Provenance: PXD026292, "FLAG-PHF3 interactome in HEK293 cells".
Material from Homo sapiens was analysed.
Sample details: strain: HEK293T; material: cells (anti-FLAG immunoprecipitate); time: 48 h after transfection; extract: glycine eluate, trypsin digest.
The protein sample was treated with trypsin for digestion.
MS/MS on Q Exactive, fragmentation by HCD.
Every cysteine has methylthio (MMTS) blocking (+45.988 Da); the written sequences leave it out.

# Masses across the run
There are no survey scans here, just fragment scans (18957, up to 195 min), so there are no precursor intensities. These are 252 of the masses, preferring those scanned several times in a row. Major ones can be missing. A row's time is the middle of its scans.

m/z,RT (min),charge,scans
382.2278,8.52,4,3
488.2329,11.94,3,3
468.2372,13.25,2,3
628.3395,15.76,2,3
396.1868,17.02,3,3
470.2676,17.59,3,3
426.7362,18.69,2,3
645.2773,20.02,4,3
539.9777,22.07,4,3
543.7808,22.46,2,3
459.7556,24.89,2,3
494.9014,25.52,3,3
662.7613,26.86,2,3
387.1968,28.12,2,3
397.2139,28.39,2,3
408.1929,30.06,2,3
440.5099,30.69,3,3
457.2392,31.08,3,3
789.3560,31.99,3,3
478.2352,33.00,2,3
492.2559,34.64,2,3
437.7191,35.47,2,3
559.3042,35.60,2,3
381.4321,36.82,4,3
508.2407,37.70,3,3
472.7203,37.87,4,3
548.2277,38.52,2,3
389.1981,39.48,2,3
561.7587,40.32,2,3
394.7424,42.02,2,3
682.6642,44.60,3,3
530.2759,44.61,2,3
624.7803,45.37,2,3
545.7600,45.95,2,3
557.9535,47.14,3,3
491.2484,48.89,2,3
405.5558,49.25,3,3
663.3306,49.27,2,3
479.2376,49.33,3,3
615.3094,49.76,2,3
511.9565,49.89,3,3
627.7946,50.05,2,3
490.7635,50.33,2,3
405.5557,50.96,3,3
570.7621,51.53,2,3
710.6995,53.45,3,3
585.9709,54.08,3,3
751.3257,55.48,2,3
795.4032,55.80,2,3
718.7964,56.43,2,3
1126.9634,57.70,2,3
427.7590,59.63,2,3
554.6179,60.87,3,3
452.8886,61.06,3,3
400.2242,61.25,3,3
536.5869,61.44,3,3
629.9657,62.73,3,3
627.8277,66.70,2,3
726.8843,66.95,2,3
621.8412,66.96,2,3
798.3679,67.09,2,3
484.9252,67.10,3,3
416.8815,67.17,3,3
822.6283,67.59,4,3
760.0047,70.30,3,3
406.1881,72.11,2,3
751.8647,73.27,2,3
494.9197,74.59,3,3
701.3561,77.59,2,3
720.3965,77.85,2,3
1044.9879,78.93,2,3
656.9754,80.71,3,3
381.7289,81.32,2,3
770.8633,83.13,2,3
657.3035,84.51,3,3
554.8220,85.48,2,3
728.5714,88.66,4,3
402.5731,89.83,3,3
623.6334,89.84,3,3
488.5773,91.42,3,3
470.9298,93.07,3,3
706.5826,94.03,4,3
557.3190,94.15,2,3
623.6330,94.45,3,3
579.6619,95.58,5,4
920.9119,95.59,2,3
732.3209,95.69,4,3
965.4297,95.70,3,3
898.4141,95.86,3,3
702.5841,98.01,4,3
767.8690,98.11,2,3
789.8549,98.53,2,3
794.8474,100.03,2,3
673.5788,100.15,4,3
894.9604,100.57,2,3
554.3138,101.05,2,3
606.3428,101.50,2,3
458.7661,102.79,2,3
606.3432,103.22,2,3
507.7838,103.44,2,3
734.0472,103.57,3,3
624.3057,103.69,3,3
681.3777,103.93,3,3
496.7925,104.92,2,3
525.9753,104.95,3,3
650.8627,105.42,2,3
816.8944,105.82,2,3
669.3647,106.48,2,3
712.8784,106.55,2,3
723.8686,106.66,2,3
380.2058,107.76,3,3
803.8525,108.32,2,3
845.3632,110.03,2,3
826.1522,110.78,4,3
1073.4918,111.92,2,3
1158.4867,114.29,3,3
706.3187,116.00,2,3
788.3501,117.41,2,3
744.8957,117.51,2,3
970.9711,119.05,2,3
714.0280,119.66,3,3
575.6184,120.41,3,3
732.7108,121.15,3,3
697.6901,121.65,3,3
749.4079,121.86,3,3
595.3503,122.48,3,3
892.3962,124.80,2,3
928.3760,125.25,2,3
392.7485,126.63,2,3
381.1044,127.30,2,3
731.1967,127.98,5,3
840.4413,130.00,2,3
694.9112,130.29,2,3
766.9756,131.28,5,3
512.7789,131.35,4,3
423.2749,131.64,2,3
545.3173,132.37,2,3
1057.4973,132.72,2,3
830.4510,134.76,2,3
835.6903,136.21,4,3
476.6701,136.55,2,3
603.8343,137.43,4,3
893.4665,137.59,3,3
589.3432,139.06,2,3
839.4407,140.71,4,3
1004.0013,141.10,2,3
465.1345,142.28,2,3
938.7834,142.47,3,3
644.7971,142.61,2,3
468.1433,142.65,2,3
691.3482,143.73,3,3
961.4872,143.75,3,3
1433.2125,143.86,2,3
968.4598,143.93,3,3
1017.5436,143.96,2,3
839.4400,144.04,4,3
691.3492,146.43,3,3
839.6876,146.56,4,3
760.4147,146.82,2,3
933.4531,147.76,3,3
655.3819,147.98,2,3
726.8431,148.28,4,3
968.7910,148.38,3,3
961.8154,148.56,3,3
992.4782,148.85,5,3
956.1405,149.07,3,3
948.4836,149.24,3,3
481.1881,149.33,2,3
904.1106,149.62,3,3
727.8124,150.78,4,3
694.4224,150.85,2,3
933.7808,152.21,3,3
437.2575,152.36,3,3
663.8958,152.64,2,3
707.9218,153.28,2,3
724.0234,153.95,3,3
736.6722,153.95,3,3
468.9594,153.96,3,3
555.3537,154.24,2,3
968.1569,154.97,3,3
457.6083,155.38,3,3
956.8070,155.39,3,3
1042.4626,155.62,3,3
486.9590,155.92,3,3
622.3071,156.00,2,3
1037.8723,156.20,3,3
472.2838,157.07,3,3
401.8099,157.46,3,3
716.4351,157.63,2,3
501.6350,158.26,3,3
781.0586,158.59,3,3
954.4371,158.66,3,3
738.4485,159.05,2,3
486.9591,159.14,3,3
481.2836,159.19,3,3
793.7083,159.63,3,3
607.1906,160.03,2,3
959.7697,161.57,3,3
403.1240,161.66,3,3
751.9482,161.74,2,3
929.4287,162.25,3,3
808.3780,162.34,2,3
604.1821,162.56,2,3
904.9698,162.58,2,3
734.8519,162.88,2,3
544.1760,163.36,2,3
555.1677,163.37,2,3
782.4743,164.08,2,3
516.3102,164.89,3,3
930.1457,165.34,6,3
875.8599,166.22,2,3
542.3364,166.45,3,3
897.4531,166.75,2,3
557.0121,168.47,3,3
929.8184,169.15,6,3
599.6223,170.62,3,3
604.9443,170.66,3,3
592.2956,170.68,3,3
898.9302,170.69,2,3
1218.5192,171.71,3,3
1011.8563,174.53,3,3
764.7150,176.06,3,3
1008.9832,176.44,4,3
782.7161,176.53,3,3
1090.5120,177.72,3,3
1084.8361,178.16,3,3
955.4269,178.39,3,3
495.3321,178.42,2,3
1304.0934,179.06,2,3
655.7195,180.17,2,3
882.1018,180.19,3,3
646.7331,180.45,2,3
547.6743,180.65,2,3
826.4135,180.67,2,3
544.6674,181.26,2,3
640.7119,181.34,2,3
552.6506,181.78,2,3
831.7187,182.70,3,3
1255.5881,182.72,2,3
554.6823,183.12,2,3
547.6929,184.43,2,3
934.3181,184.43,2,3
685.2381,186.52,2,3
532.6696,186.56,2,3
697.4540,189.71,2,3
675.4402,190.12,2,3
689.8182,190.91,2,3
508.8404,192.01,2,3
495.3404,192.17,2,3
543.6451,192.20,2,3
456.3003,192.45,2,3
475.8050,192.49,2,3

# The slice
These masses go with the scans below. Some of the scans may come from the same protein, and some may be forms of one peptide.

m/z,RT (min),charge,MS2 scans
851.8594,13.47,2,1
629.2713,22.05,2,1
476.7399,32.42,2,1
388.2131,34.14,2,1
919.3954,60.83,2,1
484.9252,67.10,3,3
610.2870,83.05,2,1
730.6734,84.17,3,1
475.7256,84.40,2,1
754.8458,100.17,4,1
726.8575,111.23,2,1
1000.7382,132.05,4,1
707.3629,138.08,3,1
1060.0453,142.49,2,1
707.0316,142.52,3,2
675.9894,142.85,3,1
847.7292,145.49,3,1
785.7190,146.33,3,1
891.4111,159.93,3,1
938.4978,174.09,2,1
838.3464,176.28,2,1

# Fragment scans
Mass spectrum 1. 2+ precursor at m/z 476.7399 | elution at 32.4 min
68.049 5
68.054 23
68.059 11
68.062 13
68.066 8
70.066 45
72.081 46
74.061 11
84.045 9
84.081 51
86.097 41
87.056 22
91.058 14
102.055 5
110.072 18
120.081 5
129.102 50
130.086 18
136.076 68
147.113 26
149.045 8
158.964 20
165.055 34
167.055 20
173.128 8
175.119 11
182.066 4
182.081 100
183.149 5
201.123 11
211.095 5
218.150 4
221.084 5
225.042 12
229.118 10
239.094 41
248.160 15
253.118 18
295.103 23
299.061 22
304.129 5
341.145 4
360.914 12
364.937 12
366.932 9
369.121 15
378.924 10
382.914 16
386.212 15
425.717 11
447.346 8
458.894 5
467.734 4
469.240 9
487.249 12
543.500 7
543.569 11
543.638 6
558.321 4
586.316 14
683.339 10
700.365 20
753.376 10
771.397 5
Marked peaks: 72.081 = imm. V | 84.081 = imm. K-NH3 | 87.056 = imm. N | 136.076 = imm. Y | 182.081 = y1 | 253.118 = y2 | 467.734 = p-H2O++ | 469.240 = b5-H2O | 487.249 = b5 | 558.321 = a6 | 586.316 = b6 | 683.339 = b7-NH3 | 700.365 = b7 | 771.397 = b8
Sequences that fit: {"KVDGSVNAY": "firm"}
Source protein: U4/U6.U5 small nuclear ribonucleoprotein 27 kDa protein (SNRNP27, Q8WVK2)

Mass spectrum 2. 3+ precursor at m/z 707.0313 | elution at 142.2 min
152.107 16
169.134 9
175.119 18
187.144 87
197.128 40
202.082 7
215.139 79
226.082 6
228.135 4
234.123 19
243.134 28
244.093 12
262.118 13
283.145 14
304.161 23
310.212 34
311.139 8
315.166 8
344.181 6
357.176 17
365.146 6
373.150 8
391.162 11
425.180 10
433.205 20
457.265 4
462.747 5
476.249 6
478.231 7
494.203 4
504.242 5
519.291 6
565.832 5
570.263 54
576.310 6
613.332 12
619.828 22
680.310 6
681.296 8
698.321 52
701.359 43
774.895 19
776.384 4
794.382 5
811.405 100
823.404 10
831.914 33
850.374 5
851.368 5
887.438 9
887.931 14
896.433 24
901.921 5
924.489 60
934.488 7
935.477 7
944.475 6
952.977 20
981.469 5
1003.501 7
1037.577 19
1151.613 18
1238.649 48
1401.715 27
Marked peaks: 175.119 = y1 | 187.144 = a2 | 197.128 = b2-H2O | 202.082 = int. SN | 215.139 = b2 | 226.082 = int. EN-H2O | 228.135 = int. NL | 234.123 = int. NF-CO | 243.134 = int. LE | 244.093 = int. EN | 262.118 = int. NF | 283.145 = int. FY-CO | 304.161 = y2 | 310.212 = b3-H2O | 311.139 = int. FY | 315.166 = int. SNL | 344.181 = int. TLE | 357.176 = int. LEN | 365.146 = int. YSN | 373.150 = int. ENF-H2O | 391.162 = int. ENF | 425.180 = int. NFY | 433.205 = y3 | 457.265 = b4 | 462.747 = y7++ | 478.231 = int. YSNL | 504.242 = int. LENF | 519.291 = y8++ | 570.263 = y4 | 576.310 = y9++ | 619.828 = y10++ | 680.310 = y5-H2O | 681.296 = y5-NH3 | 698.321 = y5 | 701.359 = y11++ | 774.895 = y12++ | 794.382 = y6-NH3 | 811.405 = y6 | 823.404 = y13-NH3++ | 831.914 = y13++ | 887.438 = y14-H2O++ | 887.931 = y14-NH3++ | 896.433 = y14++ | 924.489 = y7 | 952.977 = y15++ | 1003.501 = y16++ | 1037.577 = y8 | 1151.613 = y9 | 1238.649 = y10 | 1401.715 = y11
Sequences that fit: {"LTLENFYSNLILQHEER": "firm"}
Source protein: Serine/threonine-protein kinase 38-like (STK38L, Q9Y2H1)

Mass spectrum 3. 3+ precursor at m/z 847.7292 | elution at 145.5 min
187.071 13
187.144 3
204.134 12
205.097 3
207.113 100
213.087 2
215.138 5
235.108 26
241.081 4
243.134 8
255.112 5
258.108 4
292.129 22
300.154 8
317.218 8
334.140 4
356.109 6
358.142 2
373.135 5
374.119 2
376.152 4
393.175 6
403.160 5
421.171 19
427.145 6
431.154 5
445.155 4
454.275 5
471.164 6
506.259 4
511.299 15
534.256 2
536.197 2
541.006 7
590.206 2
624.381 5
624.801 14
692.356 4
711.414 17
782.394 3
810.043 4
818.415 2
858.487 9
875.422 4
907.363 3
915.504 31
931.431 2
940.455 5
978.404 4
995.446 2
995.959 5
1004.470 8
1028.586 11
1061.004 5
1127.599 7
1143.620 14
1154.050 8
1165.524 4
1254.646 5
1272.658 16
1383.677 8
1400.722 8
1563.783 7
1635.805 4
Marked peaks: 187.071 = int. GE | 204.134 = y2 | 205.097 = int. FG | 207.113 = a2 | 215.138 = int. EI-CO | 235.108 = b2 | 243.134 = int. EI | 258.108 = int. QE | 292.129 = b3 | 300.154 = int. GEI | 317.218 = y3 | 334.140 = int. FGE | 356.109 = int. EED-H2O | 373.135 = int. QED | 374.119 = int. EED | 393.175 = a4 | 403.160 = b4-H2O | 421.171 = b4 | 445.155 = int. EEDA | 454.275 = y4 | 506.259 = a5 | 511.299 = y5 | 534.256 = b5 | 536.197 = int. YQED | 624.381 = y6 | 692.356 = y13-NH3++ | 711.414 = y7 | 782.394 = y14++ | 858.487 = y8 | 875.422 = y16++ | 907.363 = b8 | 915.504 = y9 | 931.431 = y17-NH3++ | 978.404 = b9 | 995.959 = y18-NH3++ | 1004.470 = y18++ | 1028.586 = y10 | 1061.004 = y19++ | 1143.620 = y11 | 1154.050 = y21++ | 1254.646 = y12-H2O | 1272.658 = y12 | 1383.677 = y13-NH3 | 1400.722 = y13 | 1563.783 = y14
Sequences that fit: {"SFGEIEEDAYQEDLGFSLGHLGK": "firm"}
Source protein: U4/U6 small nuclear ribonucleoprotein Prp31 (PRPF31, Q8WWY3)

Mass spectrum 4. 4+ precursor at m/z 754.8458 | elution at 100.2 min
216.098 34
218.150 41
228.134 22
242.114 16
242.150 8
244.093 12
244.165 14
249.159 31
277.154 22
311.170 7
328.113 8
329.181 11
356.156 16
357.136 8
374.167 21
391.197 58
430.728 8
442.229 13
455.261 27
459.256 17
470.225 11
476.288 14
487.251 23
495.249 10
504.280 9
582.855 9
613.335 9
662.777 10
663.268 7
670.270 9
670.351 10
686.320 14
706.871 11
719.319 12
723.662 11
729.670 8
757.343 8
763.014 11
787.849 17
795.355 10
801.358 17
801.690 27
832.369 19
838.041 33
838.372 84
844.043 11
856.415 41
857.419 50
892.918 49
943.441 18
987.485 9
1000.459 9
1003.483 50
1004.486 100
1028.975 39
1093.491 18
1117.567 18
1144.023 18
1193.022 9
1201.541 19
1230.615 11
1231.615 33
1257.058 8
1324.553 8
Marked peaks: 218.150 = y2 | 242.114 = b3-H2O | 329.181 = y3-H2O | 356.156 = b4-H2O | 357.136 = b4-NH3 | 374.167 = b4 | 430.728 = y7++ | 459.256 = a5 | 470.225 = b5-NH3 | 487.251 = b5 | 495.249 = y8++ | 662.777 = y11++ | 686.320 = y18+++ | 719.319 = y12++ | 763.014 = y20+++ | 787.849 = y13++ | 801.358 = y21+++ | 801.690 = y21+++ iso1 | 844.043 = y22+++ | 892.918 = y15++ | 943.441 = y16++ | 1000.459 = y17++ | 1028.975 = y18++ | 1093.491 = y19++ | 1144.023 = y20++ | 1193.022 = y21-NH3++ | 1201.541 = y21++ | 1257.058 = y22-NH3++ | 1324.553 = y11
Sequences that fit: {"ASTNIQDTEGNTPLHLACDEERVEEAK": "firm"}
Source protein: 26S proteasome non-ATPase regulatory subunit 10 (PSMD10, O75832)

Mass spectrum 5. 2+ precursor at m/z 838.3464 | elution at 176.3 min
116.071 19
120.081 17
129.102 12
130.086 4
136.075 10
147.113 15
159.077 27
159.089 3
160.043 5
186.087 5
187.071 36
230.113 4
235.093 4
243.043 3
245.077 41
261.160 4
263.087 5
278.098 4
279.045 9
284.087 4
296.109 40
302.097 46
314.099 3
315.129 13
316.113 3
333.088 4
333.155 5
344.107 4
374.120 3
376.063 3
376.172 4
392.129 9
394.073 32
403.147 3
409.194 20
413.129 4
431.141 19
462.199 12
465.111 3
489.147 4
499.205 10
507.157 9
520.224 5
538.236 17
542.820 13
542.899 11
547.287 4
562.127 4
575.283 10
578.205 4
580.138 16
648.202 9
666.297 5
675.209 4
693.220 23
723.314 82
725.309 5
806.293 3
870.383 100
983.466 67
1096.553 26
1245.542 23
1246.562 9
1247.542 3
Marked peaks: 120.081 = imm. F | 129.102 = y1-H2O | 130.086 = y1-NH3 | 147.113 = y1 | 159.077 = a2 | 186.087 = int. GQ | 187.071 = b2 | 235.093 = int. CL-CO | 245.077 = int. DE | 261.160 = int. LF | 263.087 = int. CL | 278.098 = y2-H2O | 279.045 = int. EC | 284.087 = b3-H2O | 296.109 = y2 | 302.097 = b3 | 315.129 = int. GQE | 316.113 = int. ADE | 333.155 = int. FGQ | 374.120 = int. ECL-H2O | 376.063 = int. DEC-H2O | 376.172 = int. CLL | 392.129 = int. ECL | 394.073 = int. DEC | 403.147 = a4 | 409.194 = y3 | 413.129 = b4-H2O | 431.141 = b4 | 462.199 = int. FGQE | 465.111 = int. ADEC | 507.157 = int. DECL | 520.224 = y4-H2O | 538.236 = y4 | 562.127 = b5-H2O | 580.138 = b5 | 666.297 = y5 | 675.209 = b6-H2O | 693.220 = b6 | 723.314 = y6 | 870.383 = y7 | 983.466 = y8 | 1096.553 = y9 | 1245.542 = y10
Sequences that fit: {"DADECLLFGQEICK": "firm"}
Source protein: Latent-transforming growth factor beta-binding protein 1 (LTBP1, Q14766)

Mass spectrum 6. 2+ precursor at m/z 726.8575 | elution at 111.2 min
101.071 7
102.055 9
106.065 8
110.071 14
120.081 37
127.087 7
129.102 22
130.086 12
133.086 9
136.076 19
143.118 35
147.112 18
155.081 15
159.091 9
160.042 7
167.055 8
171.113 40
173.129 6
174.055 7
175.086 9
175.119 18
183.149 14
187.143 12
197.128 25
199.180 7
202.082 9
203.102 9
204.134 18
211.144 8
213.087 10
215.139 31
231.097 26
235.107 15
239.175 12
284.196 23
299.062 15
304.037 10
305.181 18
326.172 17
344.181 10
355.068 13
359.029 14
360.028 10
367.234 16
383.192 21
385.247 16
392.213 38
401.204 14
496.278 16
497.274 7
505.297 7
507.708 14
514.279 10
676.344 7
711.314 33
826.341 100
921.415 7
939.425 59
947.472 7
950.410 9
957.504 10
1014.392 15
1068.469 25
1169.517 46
Marked peaks: 102.055 = imm. E | 129.102 = y1-H2O | 130.086 = y1-NH3 | 143.118 = a2 | 147.112 = y1 | 171.113 = b2 | 187.143 = int. IT-CO | 197.128 = int. IT-H2O | 203.102 = int. TE-CO | 204.134 = y2 | 213.087 = int. TE-H2O | 215.139 = int. IT | 231.097 = int. TE | 284.196 = b3 | 305.181 = y3 | 326.172 = int. ITE-H2O | 344.181 = int. ITE | 367.234 = b4-H2O | 385.247 = b4 | 392.213 = y4 | 496.278 = b5-H2O | 505.297 = y5 | 711.314 = y7 | 826.341 = y8 | 921.415 = y9-H2O | 939.425 = y9 | 1068.469 = y10 | 1169.517 = y11
Sequences that fit: {"GIITEIN(+0.98)GCISTGK": "firm"}
Source protein: Serine/threonine-protein kinase RIO1 (RIOK1, Q9BRS2)

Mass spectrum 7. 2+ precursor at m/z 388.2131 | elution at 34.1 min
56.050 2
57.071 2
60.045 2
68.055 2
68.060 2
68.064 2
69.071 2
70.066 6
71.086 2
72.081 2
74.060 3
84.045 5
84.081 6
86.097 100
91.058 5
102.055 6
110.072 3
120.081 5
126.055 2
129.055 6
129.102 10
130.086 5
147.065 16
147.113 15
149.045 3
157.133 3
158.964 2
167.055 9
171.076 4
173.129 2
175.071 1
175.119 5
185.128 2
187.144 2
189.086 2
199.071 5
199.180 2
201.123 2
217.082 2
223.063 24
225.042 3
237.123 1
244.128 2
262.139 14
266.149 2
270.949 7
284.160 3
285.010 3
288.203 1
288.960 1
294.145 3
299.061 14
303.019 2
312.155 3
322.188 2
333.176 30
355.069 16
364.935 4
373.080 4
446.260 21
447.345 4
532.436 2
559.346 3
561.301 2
Marked peaks: 60.045 = imm. S | 84.045 = imm. E-H2O | 84.081 = imm. K-NH3 | 86.097 = imm. L/I | 102.055 = a1 | 129.102 = y1-H2O | 130.086 = y1-NH3 | 147.113 = y1 | 157.133 = int. LA-CO | 173.129 = int. SI-CO | 185.128 = int. LA | 189.086 = a2 | 199.071 = b2-H2O | 201.123 = int. SI | 217.082 = b2 | 244.128 = y2-H2O | 262.139 = y2 | 312.155 = b3-H2O | 333.176 = y3 | 446.260 = y4 | 559.346 = y5
Sequences that fit: {"ESILADK": "firm"}
Source protein: 26S proteasome non-ATPase regulatory subunit 10 (PSMD10, O75832) (or a close relative)

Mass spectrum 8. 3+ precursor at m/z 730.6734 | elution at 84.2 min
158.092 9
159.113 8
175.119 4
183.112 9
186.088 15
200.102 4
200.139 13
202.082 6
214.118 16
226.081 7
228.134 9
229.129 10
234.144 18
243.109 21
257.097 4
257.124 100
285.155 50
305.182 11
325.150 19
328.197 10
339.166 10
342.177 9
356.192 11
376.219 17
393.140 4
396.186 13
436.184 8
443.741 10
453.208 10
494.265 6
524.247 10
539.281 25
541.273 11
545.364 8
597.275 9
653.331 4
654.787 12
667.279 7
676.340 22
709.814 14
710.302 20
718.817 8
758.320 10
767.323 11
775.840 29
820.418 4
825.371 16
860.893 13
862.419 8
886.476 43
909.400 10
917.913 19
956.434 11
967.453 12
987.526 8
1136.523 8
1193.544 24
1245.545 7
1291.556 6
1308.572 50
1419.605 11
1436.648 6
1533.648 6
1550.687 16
Marked peaks: 158.092 = int. NA-CO | 186.088 = int. NA | 200.102 = int. AQ | 200.139 = int. QV-CO | 214.118 = int. VN | 228.134 = int. QV | 229.129 = a3 | 234.144 = y2 | 243.109 = int. NQ | 257.124 = b3 | 285.155 = int. VNA | 305.182 = y3 | 328.197 = a4 | 339.166 = b4-NH3 | 342.177 = int. QVN | 356.192 = b4 | 376.219 = y4 | 443.741 = y8++ | 453.208 = b5-NH3 | 494.265 = y9++ | 524.247 = b6-NH3 | 539.281 = y5 | 541.273 = b6 | 597.275 = y11++ | 654.787 = y12++ | 676.340 = y6 | 709.814 = y13-H2O++ | 710.302 = y13-NH3++ | 718.817 = y13++ | 767.323 = y14-NH3++ | 775.840 = y14++ | 825.371 = y15++ | 860.893 = y16++ | 886.476 = y8 | 909.400 = y17-NH3++ | 917.913 = y17++ | 967.453 = y18++ | 987.526 = y9 | 1136.523 = y10 | 1193.544 = y11 | 1308.572 = y12 | 1419.605 = y13-NH3 | 1533.648 = y14-NH3
Sequences that fit: {"GAQVNAVNQN(+0.98)GCTPLHYAASK": "firm"}
Source protein: 26S proteasome non-ATPase regulatory subunit 10 (PSMD10, O75832)

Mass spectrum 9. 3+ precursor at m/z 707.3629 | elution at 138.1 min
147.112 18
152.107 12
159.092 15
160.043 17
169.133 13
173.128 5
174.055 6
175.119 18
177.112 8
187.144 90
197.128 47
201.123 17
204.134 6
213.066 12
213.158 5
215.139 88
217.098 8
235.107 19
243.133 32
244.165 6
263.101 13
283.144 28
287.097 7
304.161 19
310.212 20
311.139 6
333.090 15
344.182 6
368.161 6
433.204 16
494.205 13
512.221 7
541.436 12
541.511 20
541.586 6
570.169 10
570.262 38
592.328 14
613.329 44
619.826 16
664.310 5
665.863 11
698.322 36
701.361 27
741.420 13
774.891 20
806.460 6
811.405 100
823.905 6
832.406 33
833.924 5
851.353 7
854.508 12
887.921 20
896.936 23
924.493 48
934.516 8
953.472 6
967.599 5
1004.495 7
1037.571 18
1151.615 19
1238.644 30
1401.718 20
Relative to scan 2, this peptide measures about 0.99 Da heavier. Recurring here: that scan's y7, y8, y9, y10, y10++, y11, y11++ and y12++. Shifted by that mass, divided by the ion's charge: scan 2's y13++ to 832.406, y14++ to 896.936, y15++ to 953.472.
Marked peaks: 175.119 = y1 | 187.144 = a2 | 197.128 = b2-H2O | 215.139 = b2 | 235.107 = int. N(+0.98)F-CO | 243.133 = int. LE | 263.101 = int. N(+0.98)F | 283.144 = int. FY-CO | 304.161 = y2 | 310.212 = b3-H2O | 311.139 = int. FY | 344.182 = int. TLE | 433.204 = y3 | 570.262 = y4 | 619.826 = y10++ | 698.322 = y5 | 701.361 = y11++ | 774.891 = y12++ | 811.405 = y6 | 832.406 = y13++ | 887.921 = y14-H2O++ | 896.936 = y14++ | 924.493 = y7 | 953.472 = y15++ | 1037.571 = y8 | 1151.615 = y9 | 1238.644 = y10 | 1401.718 = y11
Sequences that fit: {"LTLEN(+0.98)FYSNLILQHEER": "firm"}
Source protein: Serine/threonine-protein kinase 38-like (STK38L, Q9Y2H1)

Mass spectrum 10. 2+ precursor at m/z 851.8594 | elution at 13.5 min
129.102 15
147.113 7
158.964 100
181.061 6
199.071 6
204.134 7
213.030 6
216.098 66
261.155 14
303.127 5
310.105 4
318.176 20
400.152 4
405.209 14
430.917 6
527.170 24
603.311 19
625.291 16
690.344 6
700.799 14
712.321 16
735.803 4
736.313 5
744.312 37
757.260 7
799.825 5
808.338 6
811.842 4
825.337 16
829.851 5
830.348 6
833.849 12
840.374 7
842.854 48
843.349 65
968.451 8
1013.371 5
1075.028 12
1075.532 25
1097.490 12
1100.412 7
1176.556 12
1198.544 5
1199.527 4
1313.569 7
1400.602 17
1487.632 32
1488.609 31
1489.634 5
Marked peaks: 129.102 = y1-H2O | 147.113 = y1 | 216.098 = b3 | 303.127 = b4 | 700.799 = y12++ | 735.803 = y13-NH3++ | 744.312 = y13++ | 799.825 = y15-NH3++ | 808.338 = y15++ | 842.854 = p-H2O++ | 843.349 = p-NH3++ | 1097.490 = y9 | 1313.569 = y11 | 1400.602 = y12 | 1487.632 = y13
Sequences that fit: {"SGASSSEQNNNSYETK": "good"}
Source protein: 6-phosphofructo-2-kinase/fructose-2,6-bisphosphatase 2 (PFKFB2, O60825)

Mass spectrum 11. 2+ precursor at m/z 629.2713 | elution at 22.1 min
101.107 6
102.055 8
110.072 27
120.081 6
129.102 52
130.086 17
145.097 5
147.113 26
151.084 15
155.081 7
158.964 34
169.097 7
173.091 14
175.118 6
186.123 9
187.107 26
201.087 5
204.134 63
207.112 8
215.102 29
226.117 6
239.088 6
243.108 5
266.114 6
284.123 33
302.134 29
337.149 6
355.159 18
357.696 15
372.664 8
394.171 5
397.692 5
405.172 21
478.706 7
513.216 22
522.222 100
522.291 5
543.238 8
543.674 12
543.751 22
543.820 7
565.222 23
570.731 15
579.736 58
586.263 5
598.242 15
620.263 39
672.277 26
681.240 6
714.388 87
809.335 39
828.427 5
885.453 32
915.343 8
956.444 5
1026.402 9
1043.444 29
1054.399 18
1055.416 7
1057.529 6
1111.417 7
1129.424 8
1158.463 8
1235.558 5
Marked peaks: 101.107 = imm. K | 102.055 = imm. E | 110.072 = imm. H | 120.081 = imm. F | 129.102 = y1-H2O | 130.086 = y1-NH3 | 147.113 = y1 | 186.123 = y2-H2O | 187.107 = a2 | 204.134 = y2 | 215.102 = b2 | 284.123 = b3-H2O | 302.134 = b3 | 337.149 = y3-H2O | 355.159 = y3 | 405.172 = y7++ | 478.706 = y8++ | 513.216 = y9-H2O++ | 522.222 = y9++ | 543.238 = y5 | 570.731 = y10-H2O++ | 579.736 = y10++ | 586.263 = b5 | 620.263 = p-H2O++ | 672.277 = y6 | 809.335 = y7 | 1026.402 = y9-NH3 | 1043.444 = y9 | 1054.399 = b9 | 1111.417 = b10 | 1158.463 = y10
Sequences that fit: {"VDSFHESTEGK and a sodium ion in place of a proton (+21.982 Da), position not fixed by the fragments": "good"}
Source protein: U4/U6 small nuclear ribonucleoprotein Prp31 (PRPF31, Q8WWY3)

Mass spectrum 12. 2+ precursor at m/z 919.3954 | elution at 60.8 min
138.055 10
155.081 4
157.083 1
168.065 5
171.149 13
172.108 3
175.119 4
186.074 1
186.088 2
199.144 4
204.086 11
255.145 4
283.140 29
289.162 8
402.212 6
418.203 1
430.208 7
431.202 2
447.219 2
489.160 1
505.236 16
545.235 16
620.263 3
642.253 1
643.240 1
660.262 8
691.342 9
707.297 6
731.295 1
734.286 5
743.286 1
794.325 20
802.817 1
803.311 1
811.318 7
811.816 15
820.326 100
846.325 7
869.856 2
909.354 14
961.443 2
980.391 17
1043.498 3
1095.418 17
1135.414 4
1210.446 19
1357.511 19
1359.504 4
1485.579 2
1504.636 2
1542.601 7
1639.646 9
Marked peaks: 155.081 = int. PG | 171.149 = a2 | 175.119 = y1 | 186.088 = int. GQ | 199.144 = b2 | 283.140 = int. PGQ | 289.162 = y2 | 418.203 = y3 | 430.208 = int. PGQF | 505.236 = y4 | 545.235 = int. PGQFD | 620.263 = y5 | 660.262 = int. PGQFDD | 707.297 = y6 | 734.286 = y13-H2O++ | 743.286 = y13++ | 794.325 = y7 | 811.318 = y15-H2O++ | 811.816 = y15-NH3++ | 820.326 = y15++ | 869.856 = y16++ | 909.354 = y8 | 980.391 = y9 | 1095.418 = y10 | 1210.446 = y11 | 1357.511 = y12 | 1485.579 = y13 | 1542.601 = y14 | 1639.646 = y15
Sequences that fit: {"VVPGQFDDADSSDSENR": "firm"}
Source protein: Serine/threonine-protein kinase RIO1 (RIOK1, Q9BRS2)

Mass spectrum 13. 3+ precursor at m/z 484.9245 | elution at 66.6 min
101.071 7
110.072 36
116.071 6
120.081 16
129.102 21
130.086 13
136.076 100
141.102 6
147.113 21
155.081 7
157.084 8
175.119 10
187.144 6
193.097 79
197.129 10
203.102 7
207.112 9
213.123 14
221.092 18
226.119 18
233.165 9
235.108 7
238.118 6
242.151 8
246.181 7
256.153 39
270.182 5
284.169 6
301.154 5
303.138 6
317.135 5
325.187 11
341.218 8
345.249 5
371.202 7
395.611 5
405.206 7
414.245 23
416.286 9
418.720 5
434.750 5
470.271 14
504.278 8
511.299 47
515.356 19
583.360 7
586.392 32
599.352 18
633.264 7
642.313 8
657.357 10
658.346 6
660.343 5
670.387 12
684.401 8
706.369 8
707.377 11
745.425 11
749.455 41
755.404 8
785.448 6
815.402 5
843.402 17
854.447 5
Marked peaks: nothing assigned
Sequences that fit: no reliable match

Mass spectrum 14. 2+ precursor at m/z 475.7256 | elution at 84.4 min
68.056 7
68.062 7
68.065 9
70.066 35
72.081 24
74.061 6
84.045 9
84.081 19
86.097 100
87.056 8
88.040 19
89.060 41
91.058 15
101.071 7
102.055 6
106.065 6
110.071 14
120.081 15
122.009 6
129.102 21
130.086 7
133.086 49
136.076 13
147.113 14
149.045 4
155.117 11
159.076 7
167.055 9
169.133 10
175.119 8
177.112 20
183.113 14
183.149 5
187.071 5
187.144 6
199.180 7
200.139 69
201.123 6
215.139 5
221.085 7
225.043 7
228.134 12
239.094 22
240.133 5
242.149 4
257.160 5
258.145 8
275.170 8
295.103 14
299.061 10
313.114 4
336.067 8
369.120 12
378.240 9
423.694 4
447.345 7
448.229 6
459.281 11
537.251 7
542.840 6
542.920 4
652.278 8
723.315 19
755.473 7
Marked peaks: 84.045 = imm. Q-NH3 | 84.081 = imm. K-NH3 | 86.097 = imm. L/I | 87.056 = a1 | 88.040 = imm. D | 101.071 = imm. Q | 129.102 = y1-H2O | 130.086 = y1-NH3 | 147.113 = y1 | 200.139 = a2 | 228.134 = b2 | 257.160 = y2-H2O | 258.145 = y2-NH3 | 275.170 = y2 | 336.067 = int. ADC | 537.251 = y4 | 652.278 = y5 | 723.315 = y6
Sequences that fit: {"NLADCLQK": "firm"}
Source protein: Large ribosomal subunit protein mL62 (MRPL58, Q14197)

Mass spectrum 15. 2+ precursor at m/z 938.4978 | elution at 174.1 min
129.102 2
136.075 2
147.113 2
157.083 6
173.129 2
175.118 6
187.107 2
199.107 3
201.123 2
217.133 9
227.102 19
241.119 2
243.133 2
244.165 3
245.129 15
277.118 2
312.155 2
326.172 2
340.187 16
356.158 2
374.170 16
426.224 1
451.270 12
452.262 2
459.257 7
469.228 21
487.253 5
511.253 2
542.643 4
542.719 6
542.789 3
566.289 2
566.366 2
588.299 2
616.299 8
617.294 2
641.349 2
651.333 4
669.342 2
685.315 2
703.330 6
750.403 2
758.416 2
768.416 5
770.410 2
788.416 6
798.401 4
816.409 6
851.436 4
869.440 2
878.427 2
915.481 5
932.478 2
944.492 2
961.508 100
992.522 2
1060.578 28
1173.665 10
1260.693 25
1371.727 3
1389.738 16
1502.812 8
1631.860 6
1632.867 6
Marked peaks: 136.075 = imm. Y | 173.129 = int. SL-CO | 175.118 = y1 | 199.107 = int. PE-CO | 201.123 = int. SL | 217.133 = a2 | 227.102 = int. PE | 243.133 = int. EL | 245.129 = b2 | 340.187 = int. PEL | 356.158 = b3-H2O | 374.170 = b3 | 451.270 = y3 | 459.257 = a4 | 469.228 = int. PELE | 487.253 = b4 | 511.253 = int. PNALD | 566.289 = y4 | 588.299 = a5 | 616.299 = b5 | 669.342 = int. PELESL | 685.315 = b6-H2O | 703.330 = b6 | 750.403 = y6 | 788.416 = a7 | 798.401 = b7-H2O | 816.409 = b7 | 915.481 = b8 | 944.492 = y8-NH3 | 961.508 = y8 | 1060.578 = y9 | 1173.665 = y10 | 1260.693 = y11 | 1371.727 = y12-H2O | 1389.738 = y12 | 1502.812 = y13 | 1631.860 = y14 | 1632.867 = y14 iso1
Sequences that fit: {"FPELESLVPNALDYIR": "firm"}
Source protein: U4/U6 small nuclear ribonucleoprotein Prp31 (PRPF31, Q8WWY3)

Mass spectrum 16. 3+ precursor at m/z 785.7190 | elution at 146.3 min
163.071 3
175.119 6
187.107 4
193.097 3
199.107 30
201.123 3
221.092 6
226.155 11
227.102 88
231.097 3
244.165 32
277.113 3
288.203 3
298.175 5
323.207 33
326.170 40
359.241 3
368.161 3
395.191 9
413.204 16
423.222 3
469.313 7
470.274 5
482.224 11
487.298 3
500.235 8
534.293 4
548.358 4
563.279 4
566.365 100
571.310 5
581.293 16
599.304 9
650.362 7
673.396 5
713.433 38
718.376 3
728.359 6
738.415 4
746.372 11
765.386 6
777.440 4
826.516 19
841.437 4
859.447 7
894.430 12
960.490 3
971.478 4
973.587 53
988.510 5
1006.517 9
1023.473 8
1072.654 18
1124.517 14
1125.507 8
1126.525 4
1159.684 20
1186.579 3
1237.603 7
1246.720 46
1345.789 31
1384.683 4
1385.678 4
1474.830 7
Marked peaks: 175.119 = y1 | 187.107 = b2 | 288.203 = y2 | 359.241 = y3 | 470.274 = y4-NH3 | 487.298 = y4 | 650.362 = y5 | 765.386 = y6 | 894.430 = y7 | 971.478 = b9 | 1023.473 = y8 | 1124.517 = y9 | 1237.603 = y10 | 1384.683 = y11 | 1385.678 = y11 iso1
Sequences that fit: {"SVNESLNNLFITEEDYQALR": "good"}
Source protein: Clathrin heavy chain 1 (CLTC, Q00610)

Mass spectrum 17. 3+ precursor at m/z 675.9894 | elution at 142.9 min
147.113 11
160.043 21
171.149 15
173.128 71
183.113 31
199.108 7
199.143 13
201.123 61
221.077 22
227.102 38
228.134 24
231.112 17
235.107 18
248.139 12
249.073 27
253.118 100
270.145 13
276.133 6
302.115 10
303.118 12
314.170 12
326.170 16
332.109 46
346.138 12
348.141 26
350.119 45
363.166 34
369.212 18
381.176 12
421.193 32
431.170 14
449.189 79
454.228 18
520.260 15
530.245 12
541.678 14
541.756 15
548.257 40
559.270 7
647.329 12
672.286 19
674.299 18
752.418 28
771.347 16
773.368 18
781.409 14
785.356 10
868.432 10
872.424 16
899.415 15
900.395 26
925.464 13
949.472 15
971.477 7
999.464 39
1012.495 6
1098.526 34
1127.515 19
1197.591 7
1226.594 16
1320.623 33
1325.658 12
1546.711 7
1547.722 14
Marked peaks: 171.149 = int. VV-CO | 173.128 = a2 | 183.113 = b2-H2O | 199.108 = int. PE-CO | 199.143 = int. VV | 201.123 = b2 | 221.077 = int. CV-CO | 227.102 = int. PE | 228.134 = int. VQ | 235.107 = y2-H2O | 248.139 = int. QF-CO | 249.073 = int. CV | 253.118 = y2 | 276.133 = int. QF | 314.170 = int. VVD | 326.170 = int. PEV | 332.109 = b3-H2O | 348.141 = int. CVV | 350.119 = b3 | 363.166 = y3-H2O | 381.176 = y3 | 421.193 = a4 | 449.189 = b4 | 454.228 = int. PEVQ | 520.260 = a5 | 530.245 = b5-H2O | 548.257 = b5 | 647.329 = b6 | 1320.623 = b12 | 1546.711 = b14
Sequences that fit: {"VTCVVVDISKDDPEVQFS": "firm"}

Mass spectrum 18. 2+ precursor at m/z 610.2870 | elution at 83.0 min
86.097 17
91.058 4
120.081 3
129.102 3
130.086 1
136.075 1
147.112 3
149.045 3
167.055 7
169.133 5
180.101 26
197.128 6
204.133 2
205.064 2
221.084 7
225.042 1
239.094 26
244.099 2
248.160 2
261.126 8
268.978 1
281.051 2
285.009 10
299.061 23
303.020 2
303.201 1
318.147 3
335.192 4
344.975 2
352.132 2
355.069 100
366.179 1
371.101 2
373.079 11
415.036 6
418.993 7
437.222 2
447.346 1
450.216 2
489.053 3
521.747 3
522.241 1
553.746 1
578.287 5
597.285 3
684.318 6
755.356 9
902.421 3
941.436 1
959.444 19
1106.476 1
Marked peaks: 86.097 = imm. L/I | 120.081 = imm. F | 129.102 = y1-H2O | 130.086 = y1-NH3 | 147.112 = y1 | 197.128 = b2-CH4SO | 248.160 = y2 | 261.126 = b2 | 318.147 = b3 | 335.192 = y3 | 352.132 = int. M(+15.99)GF | 450.216 = y4 | 521.747 = y10-CH4SO++ | 553.746 = y10++ | 578.287 = p-CH4SO++ | 597.285 = y5 | 684.318 = y6 | 755.356 = y7 | 902.421 = y8 | 941.436 = y9-H2O | 959.444 = y9 | 1106.476 = y10
Sequences that fit: {"LM(+15.99)GFASFDSTK": "firm"}
Source protein: U4/U6.U5 small nuclear ribonucleoprotein 27 kDa protein (SNRNP27, Q8WVK2)

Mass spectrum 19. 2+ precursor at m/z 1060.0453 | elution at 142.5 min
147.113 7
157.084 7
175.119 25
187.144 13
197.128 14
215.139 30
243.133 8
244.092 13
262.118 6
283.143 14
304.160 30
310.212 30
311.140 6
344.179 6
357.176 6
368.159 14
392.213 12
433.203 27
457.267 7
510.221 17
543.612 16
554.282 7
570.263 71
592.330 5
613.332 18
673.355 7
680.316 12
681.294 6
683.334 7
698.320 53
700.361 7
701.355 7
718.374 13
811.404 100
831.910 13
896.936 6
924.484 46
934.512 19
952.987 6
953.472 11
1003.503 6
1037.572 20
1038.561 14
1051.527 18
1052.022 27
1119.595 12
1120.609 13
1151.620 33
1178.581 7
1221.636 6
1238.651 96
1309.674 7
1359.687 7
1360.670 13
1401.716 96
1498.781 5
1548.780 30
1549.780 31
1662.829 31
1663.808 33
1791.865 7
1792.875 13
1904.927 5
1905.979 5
Same neutral mass as scan 2, in a different charge state and at about the same time. Recurring here: that scan's y8, y9, y10, y11, y11++, y13++, y15++ and y16++.
Marked peaks: 175.119 = y1 | 187.144 = a2 | 197.128 = b2-H2O | 215.139 = b2 | 243.133 = int. LE | 244.092 = int. EN | 262.118 = int. NF | 283.143 = int. FY-CO | 304.160 = y2 | 310.212 = b3-H2O | 311.140 = int. FY | 344.179 = int. TLE | 357.176 = int. LEN | 433.203 = y3 | 457.267 = b4 | 554.282 = b5-NH3 | 570.263 = y4 | 680.316 = y5-H2O | 681.294 = y5-NH3 | 698.320 = y5 | 700.361 = b6-H2O | 701.355 = y11++ | 718.374 = b6 | 811.404 = y6 | 831.910 = y13++ | 924.484 = y7 | 952.987 = y15++ | 1003.503 = y16++ | 1037.572 = y8 | 1051.527 = p-NH3++ | 1052.022 = p-NH3++ iso1 | 1151.620 = y9 | 1178.581 = b10-NH3 | 1221.636 = y10-NH3 | 1238.651 = y10 | 1401.716 = y11 | 1548.780 = y12 | 1549.780 = y12 iso1 | 1662.829 = y13 | 1791.865 = y14 | 1792.875 = y14 iso1 | 1904.927 = y15
Sequences that fit: {"LTLENFYSNLILQHEER": "firm"}
Source protein: Serine/threonine-protein kinase 38-like (STK38L, Q9Y2H1)

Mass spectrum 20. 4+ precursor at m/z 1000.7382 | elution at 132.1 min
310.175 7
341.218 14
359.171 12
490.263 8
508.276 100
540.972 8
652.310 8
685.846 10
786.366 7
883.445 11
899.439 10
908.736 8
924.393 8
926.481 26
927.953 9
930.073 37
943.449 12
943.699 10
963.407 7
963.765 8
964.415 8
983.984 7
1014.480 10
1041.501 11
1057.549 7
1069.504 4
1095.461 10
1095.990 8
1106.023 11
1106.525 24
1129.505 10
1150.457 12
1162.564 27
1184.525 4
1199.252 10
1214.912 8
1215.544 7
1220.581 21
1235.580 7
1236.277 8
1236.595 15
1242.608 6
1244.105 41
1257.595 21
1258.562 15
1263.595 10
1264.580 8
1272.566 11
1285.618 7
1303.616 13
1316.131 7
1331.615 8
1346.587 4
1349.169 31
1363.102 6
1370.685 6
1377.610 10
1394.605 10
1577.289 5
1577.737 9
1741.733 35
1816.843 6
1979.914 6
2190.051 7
Marked peaks: 310.175 = y2 | 341.218 = b3 | 490.263 = y4-H2O | 508.276 = y4 | 652.310 = b12++ | 685.846 = y11++ | 786.366 = y6 | 899.439 = y7 | 926.481 = b9 | 983.984 = y16++ | 1014.480 = y8 | 1041.501 = y17++ | 1106.023 = y18++ | 1106.525 = y18++ iso1 | 1129.505 = y9 | 1162.564 = y19++ | 1220.581 = y31+++ | 1235.580 = y20-NH3++ | 1244.105 = y20++ | 1257.595 = y10 | 1285.618 = b12-H2O | 1303.616 = b12 | 1349.169 = y22++ | 1370.685 = y11
Sequences that fit: {"VLQN(+0.98)GGDKLETM(+15.99)PLYLEDDIRPDIKDDIYDPTYK": "fair"}
Source protein: Stearoyl-CoA desaturase (SCD, O00767), if the peptide is right

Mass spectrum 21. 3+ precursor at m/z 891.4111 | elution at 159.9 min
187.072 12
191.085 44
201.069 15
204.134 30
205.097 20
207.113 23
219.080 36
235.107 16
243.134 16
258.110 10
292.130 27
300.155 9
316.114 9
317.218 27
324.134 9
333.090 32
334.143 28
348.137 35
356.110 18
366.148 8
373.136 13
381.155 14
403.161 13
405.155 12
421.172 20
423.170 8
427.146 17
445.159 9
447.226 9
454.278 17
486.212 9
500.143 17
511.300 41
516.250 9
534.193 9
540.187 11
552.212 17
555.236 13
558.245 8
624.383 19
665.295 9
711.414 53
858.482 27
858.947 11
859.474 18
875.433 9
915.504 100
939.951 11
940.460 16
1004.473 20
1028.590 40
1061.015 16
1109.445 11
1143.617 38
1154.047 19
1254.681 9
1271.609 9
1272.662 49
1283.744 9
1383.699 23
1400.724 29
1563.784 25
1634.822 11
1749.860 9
Relative to scan 3, the neutral mass is about 131.05 Da heavier. The peaks in common include scan 3's y11, y12, y13, y14, y16++, y18++, y19++ and y21++. Moved by the same mass: scan 3's b2 to 366.148 (b3 here), b3 to 423.170 (b4 here), b4 to 552.212 (b5 here), b5 to 665.295 (b6 here), b9 to 1109.445 (b10 here).
Marked peaks: 187.072 = int. GE | 191.085 = a2 | 201.069 = b2-H2O | 204.134 = y2 | 205.097 = int. FG | 207.113 = int. SF-CO | 219.080 = b2 | 235.107 = int. SF | 243.134 = int. EI | 258.110 = int. QE | 292.130 = int. YQ | 300.155 = int. GEI | 316.114 = int. EDA | 317.218 = y3 | 348.137 = b3-H2O | 366.148 = b3 | 373.136 = int. QED | 403.161 = int. YQE-H2O | 405.155 = b4-H2O | 421.172 = int. YQE | 423.170 = b4 | 445.159 = int. EEDA | 447.226 = int. FGEI | 454.278 = y4 | 511.300 = y5 | 552.212 = b5 | 624.383 = y6 | 665.295 = b6 | 711.414 = y7 | 858.482 = y8 | 875.433 = y16++ | 915.504 = y9 | 939.951 = y17++ | 940.460 = y17++ iso1 | 1004.473 = y18++ | 1028.590 = y10 | 1061.015 = y19++ | 1109.445 = b10 | 1143.617 = y11 | 1154.047 = y21++ | 1272.662 = y12 | 1383.699 = y13-NH3 | 1400.724 = y13 | 1563.784 = y14 | 1634.822 = y15 | 1749.860 = y16
Sequences that fit: {"MSFGEIEEDAYQEDLGFSLGHLGK": "firm"}
Source protein: U4/U6 small nuclear ribonucleoprotein Prp31 (PRPF31, Q8WWY3)

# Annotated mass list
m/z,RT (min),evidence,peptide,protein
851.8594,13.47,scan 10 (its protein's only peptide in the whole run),SGASSSEQNNNSYETK,PFKFB2 (rests on one peptide)
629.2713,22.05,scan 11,VDSFHESTEGK with a sodium ion in place of a proton (+21.982 Da); the site is not settled,PRPF31
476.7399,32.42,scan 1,KVDGSVNAY,SNRNP27
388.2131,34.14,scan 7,ESILADK,PSMD10 (or a close relative)
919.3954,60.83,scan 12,VVPGQFDDADSSDSENR,RIOK1
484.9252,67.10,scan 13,unknown,-
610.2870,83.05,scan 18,LM(+15.99)GFASFDSTK,SNRNP27
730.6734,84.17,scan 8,GAQVNAVNQN(+0.98)GCTPLHYAASK,PSMD10
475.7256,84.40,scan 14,NLADCLQK,MRPL58
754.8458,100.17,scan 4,ASTNIQDTEGNTPLHLACDEERVEEAK,PSMD10
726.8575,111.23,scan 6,GIITEIN(+0.98)GCISTGK,RIOK1
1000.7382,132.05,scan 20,VLQN(+0.98)GGDKLETM(+15.99)PLYLEDDIRPDIKDDIYDPTYK (uncertain),"SCD, if the peptide is right"
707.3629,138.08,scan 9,LTLEN(+0.98)FYSNLILQHEER,STK38L
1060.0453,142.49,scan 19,LTLENFYSNLILQHEER,STK38L
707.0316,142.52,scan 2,LTLENFYSNLILQHEER,STK38L
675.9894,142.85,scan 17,VTCVVVDISKDDPEVQFS,-
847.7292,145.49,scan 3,SFGEIEEDAYQEDLGFSLGHLGK,PRPF31
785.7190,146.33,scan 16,SVNESLNNLFITEEDYQALR,CLTC
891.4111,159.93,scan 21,MSFGEIEEDAYQEDLGFSLGHLGK,PRPF31
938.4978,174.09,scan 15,FPELESLVPNALDYIR,PRPF31
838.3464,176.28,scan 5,DADECLLFGQEICK,LTBP1

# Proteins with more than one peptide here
- Scans 1 and 18: 2 peptides of U4/U6.U5 small nuclear ribonucleoprotein 27 kDa protein (SNRNP27, Q8WVK2). These scans cover residues 106-116 and 119-127 of its 155 residues.
- Scans 3, 11, 15 and 21: 4 peptides of U4/U6 small nuclear ribonucleoprotein Prp31 (PRPF31, Q8WWY3). These scans cover residues 122-137, 305-315 and 378-401 of its 499 residues.
- Scans 4, 7 and 8: 3 peptides of 26S proteasome non-ATPase regulatory subunit 10 (PSMD10, O75832). These scans cover residues 24-30, 96-116 and 163-189 of its 226 residues. 1 of the peptides could also come from a close relative.
- Scans 6 and 12: 2 peptides of Serine/threonine-protein kinase RIO1 (RIOK1, Q9BRS2). These scans cover residues 11-27 and 177-190 of its 568 residues.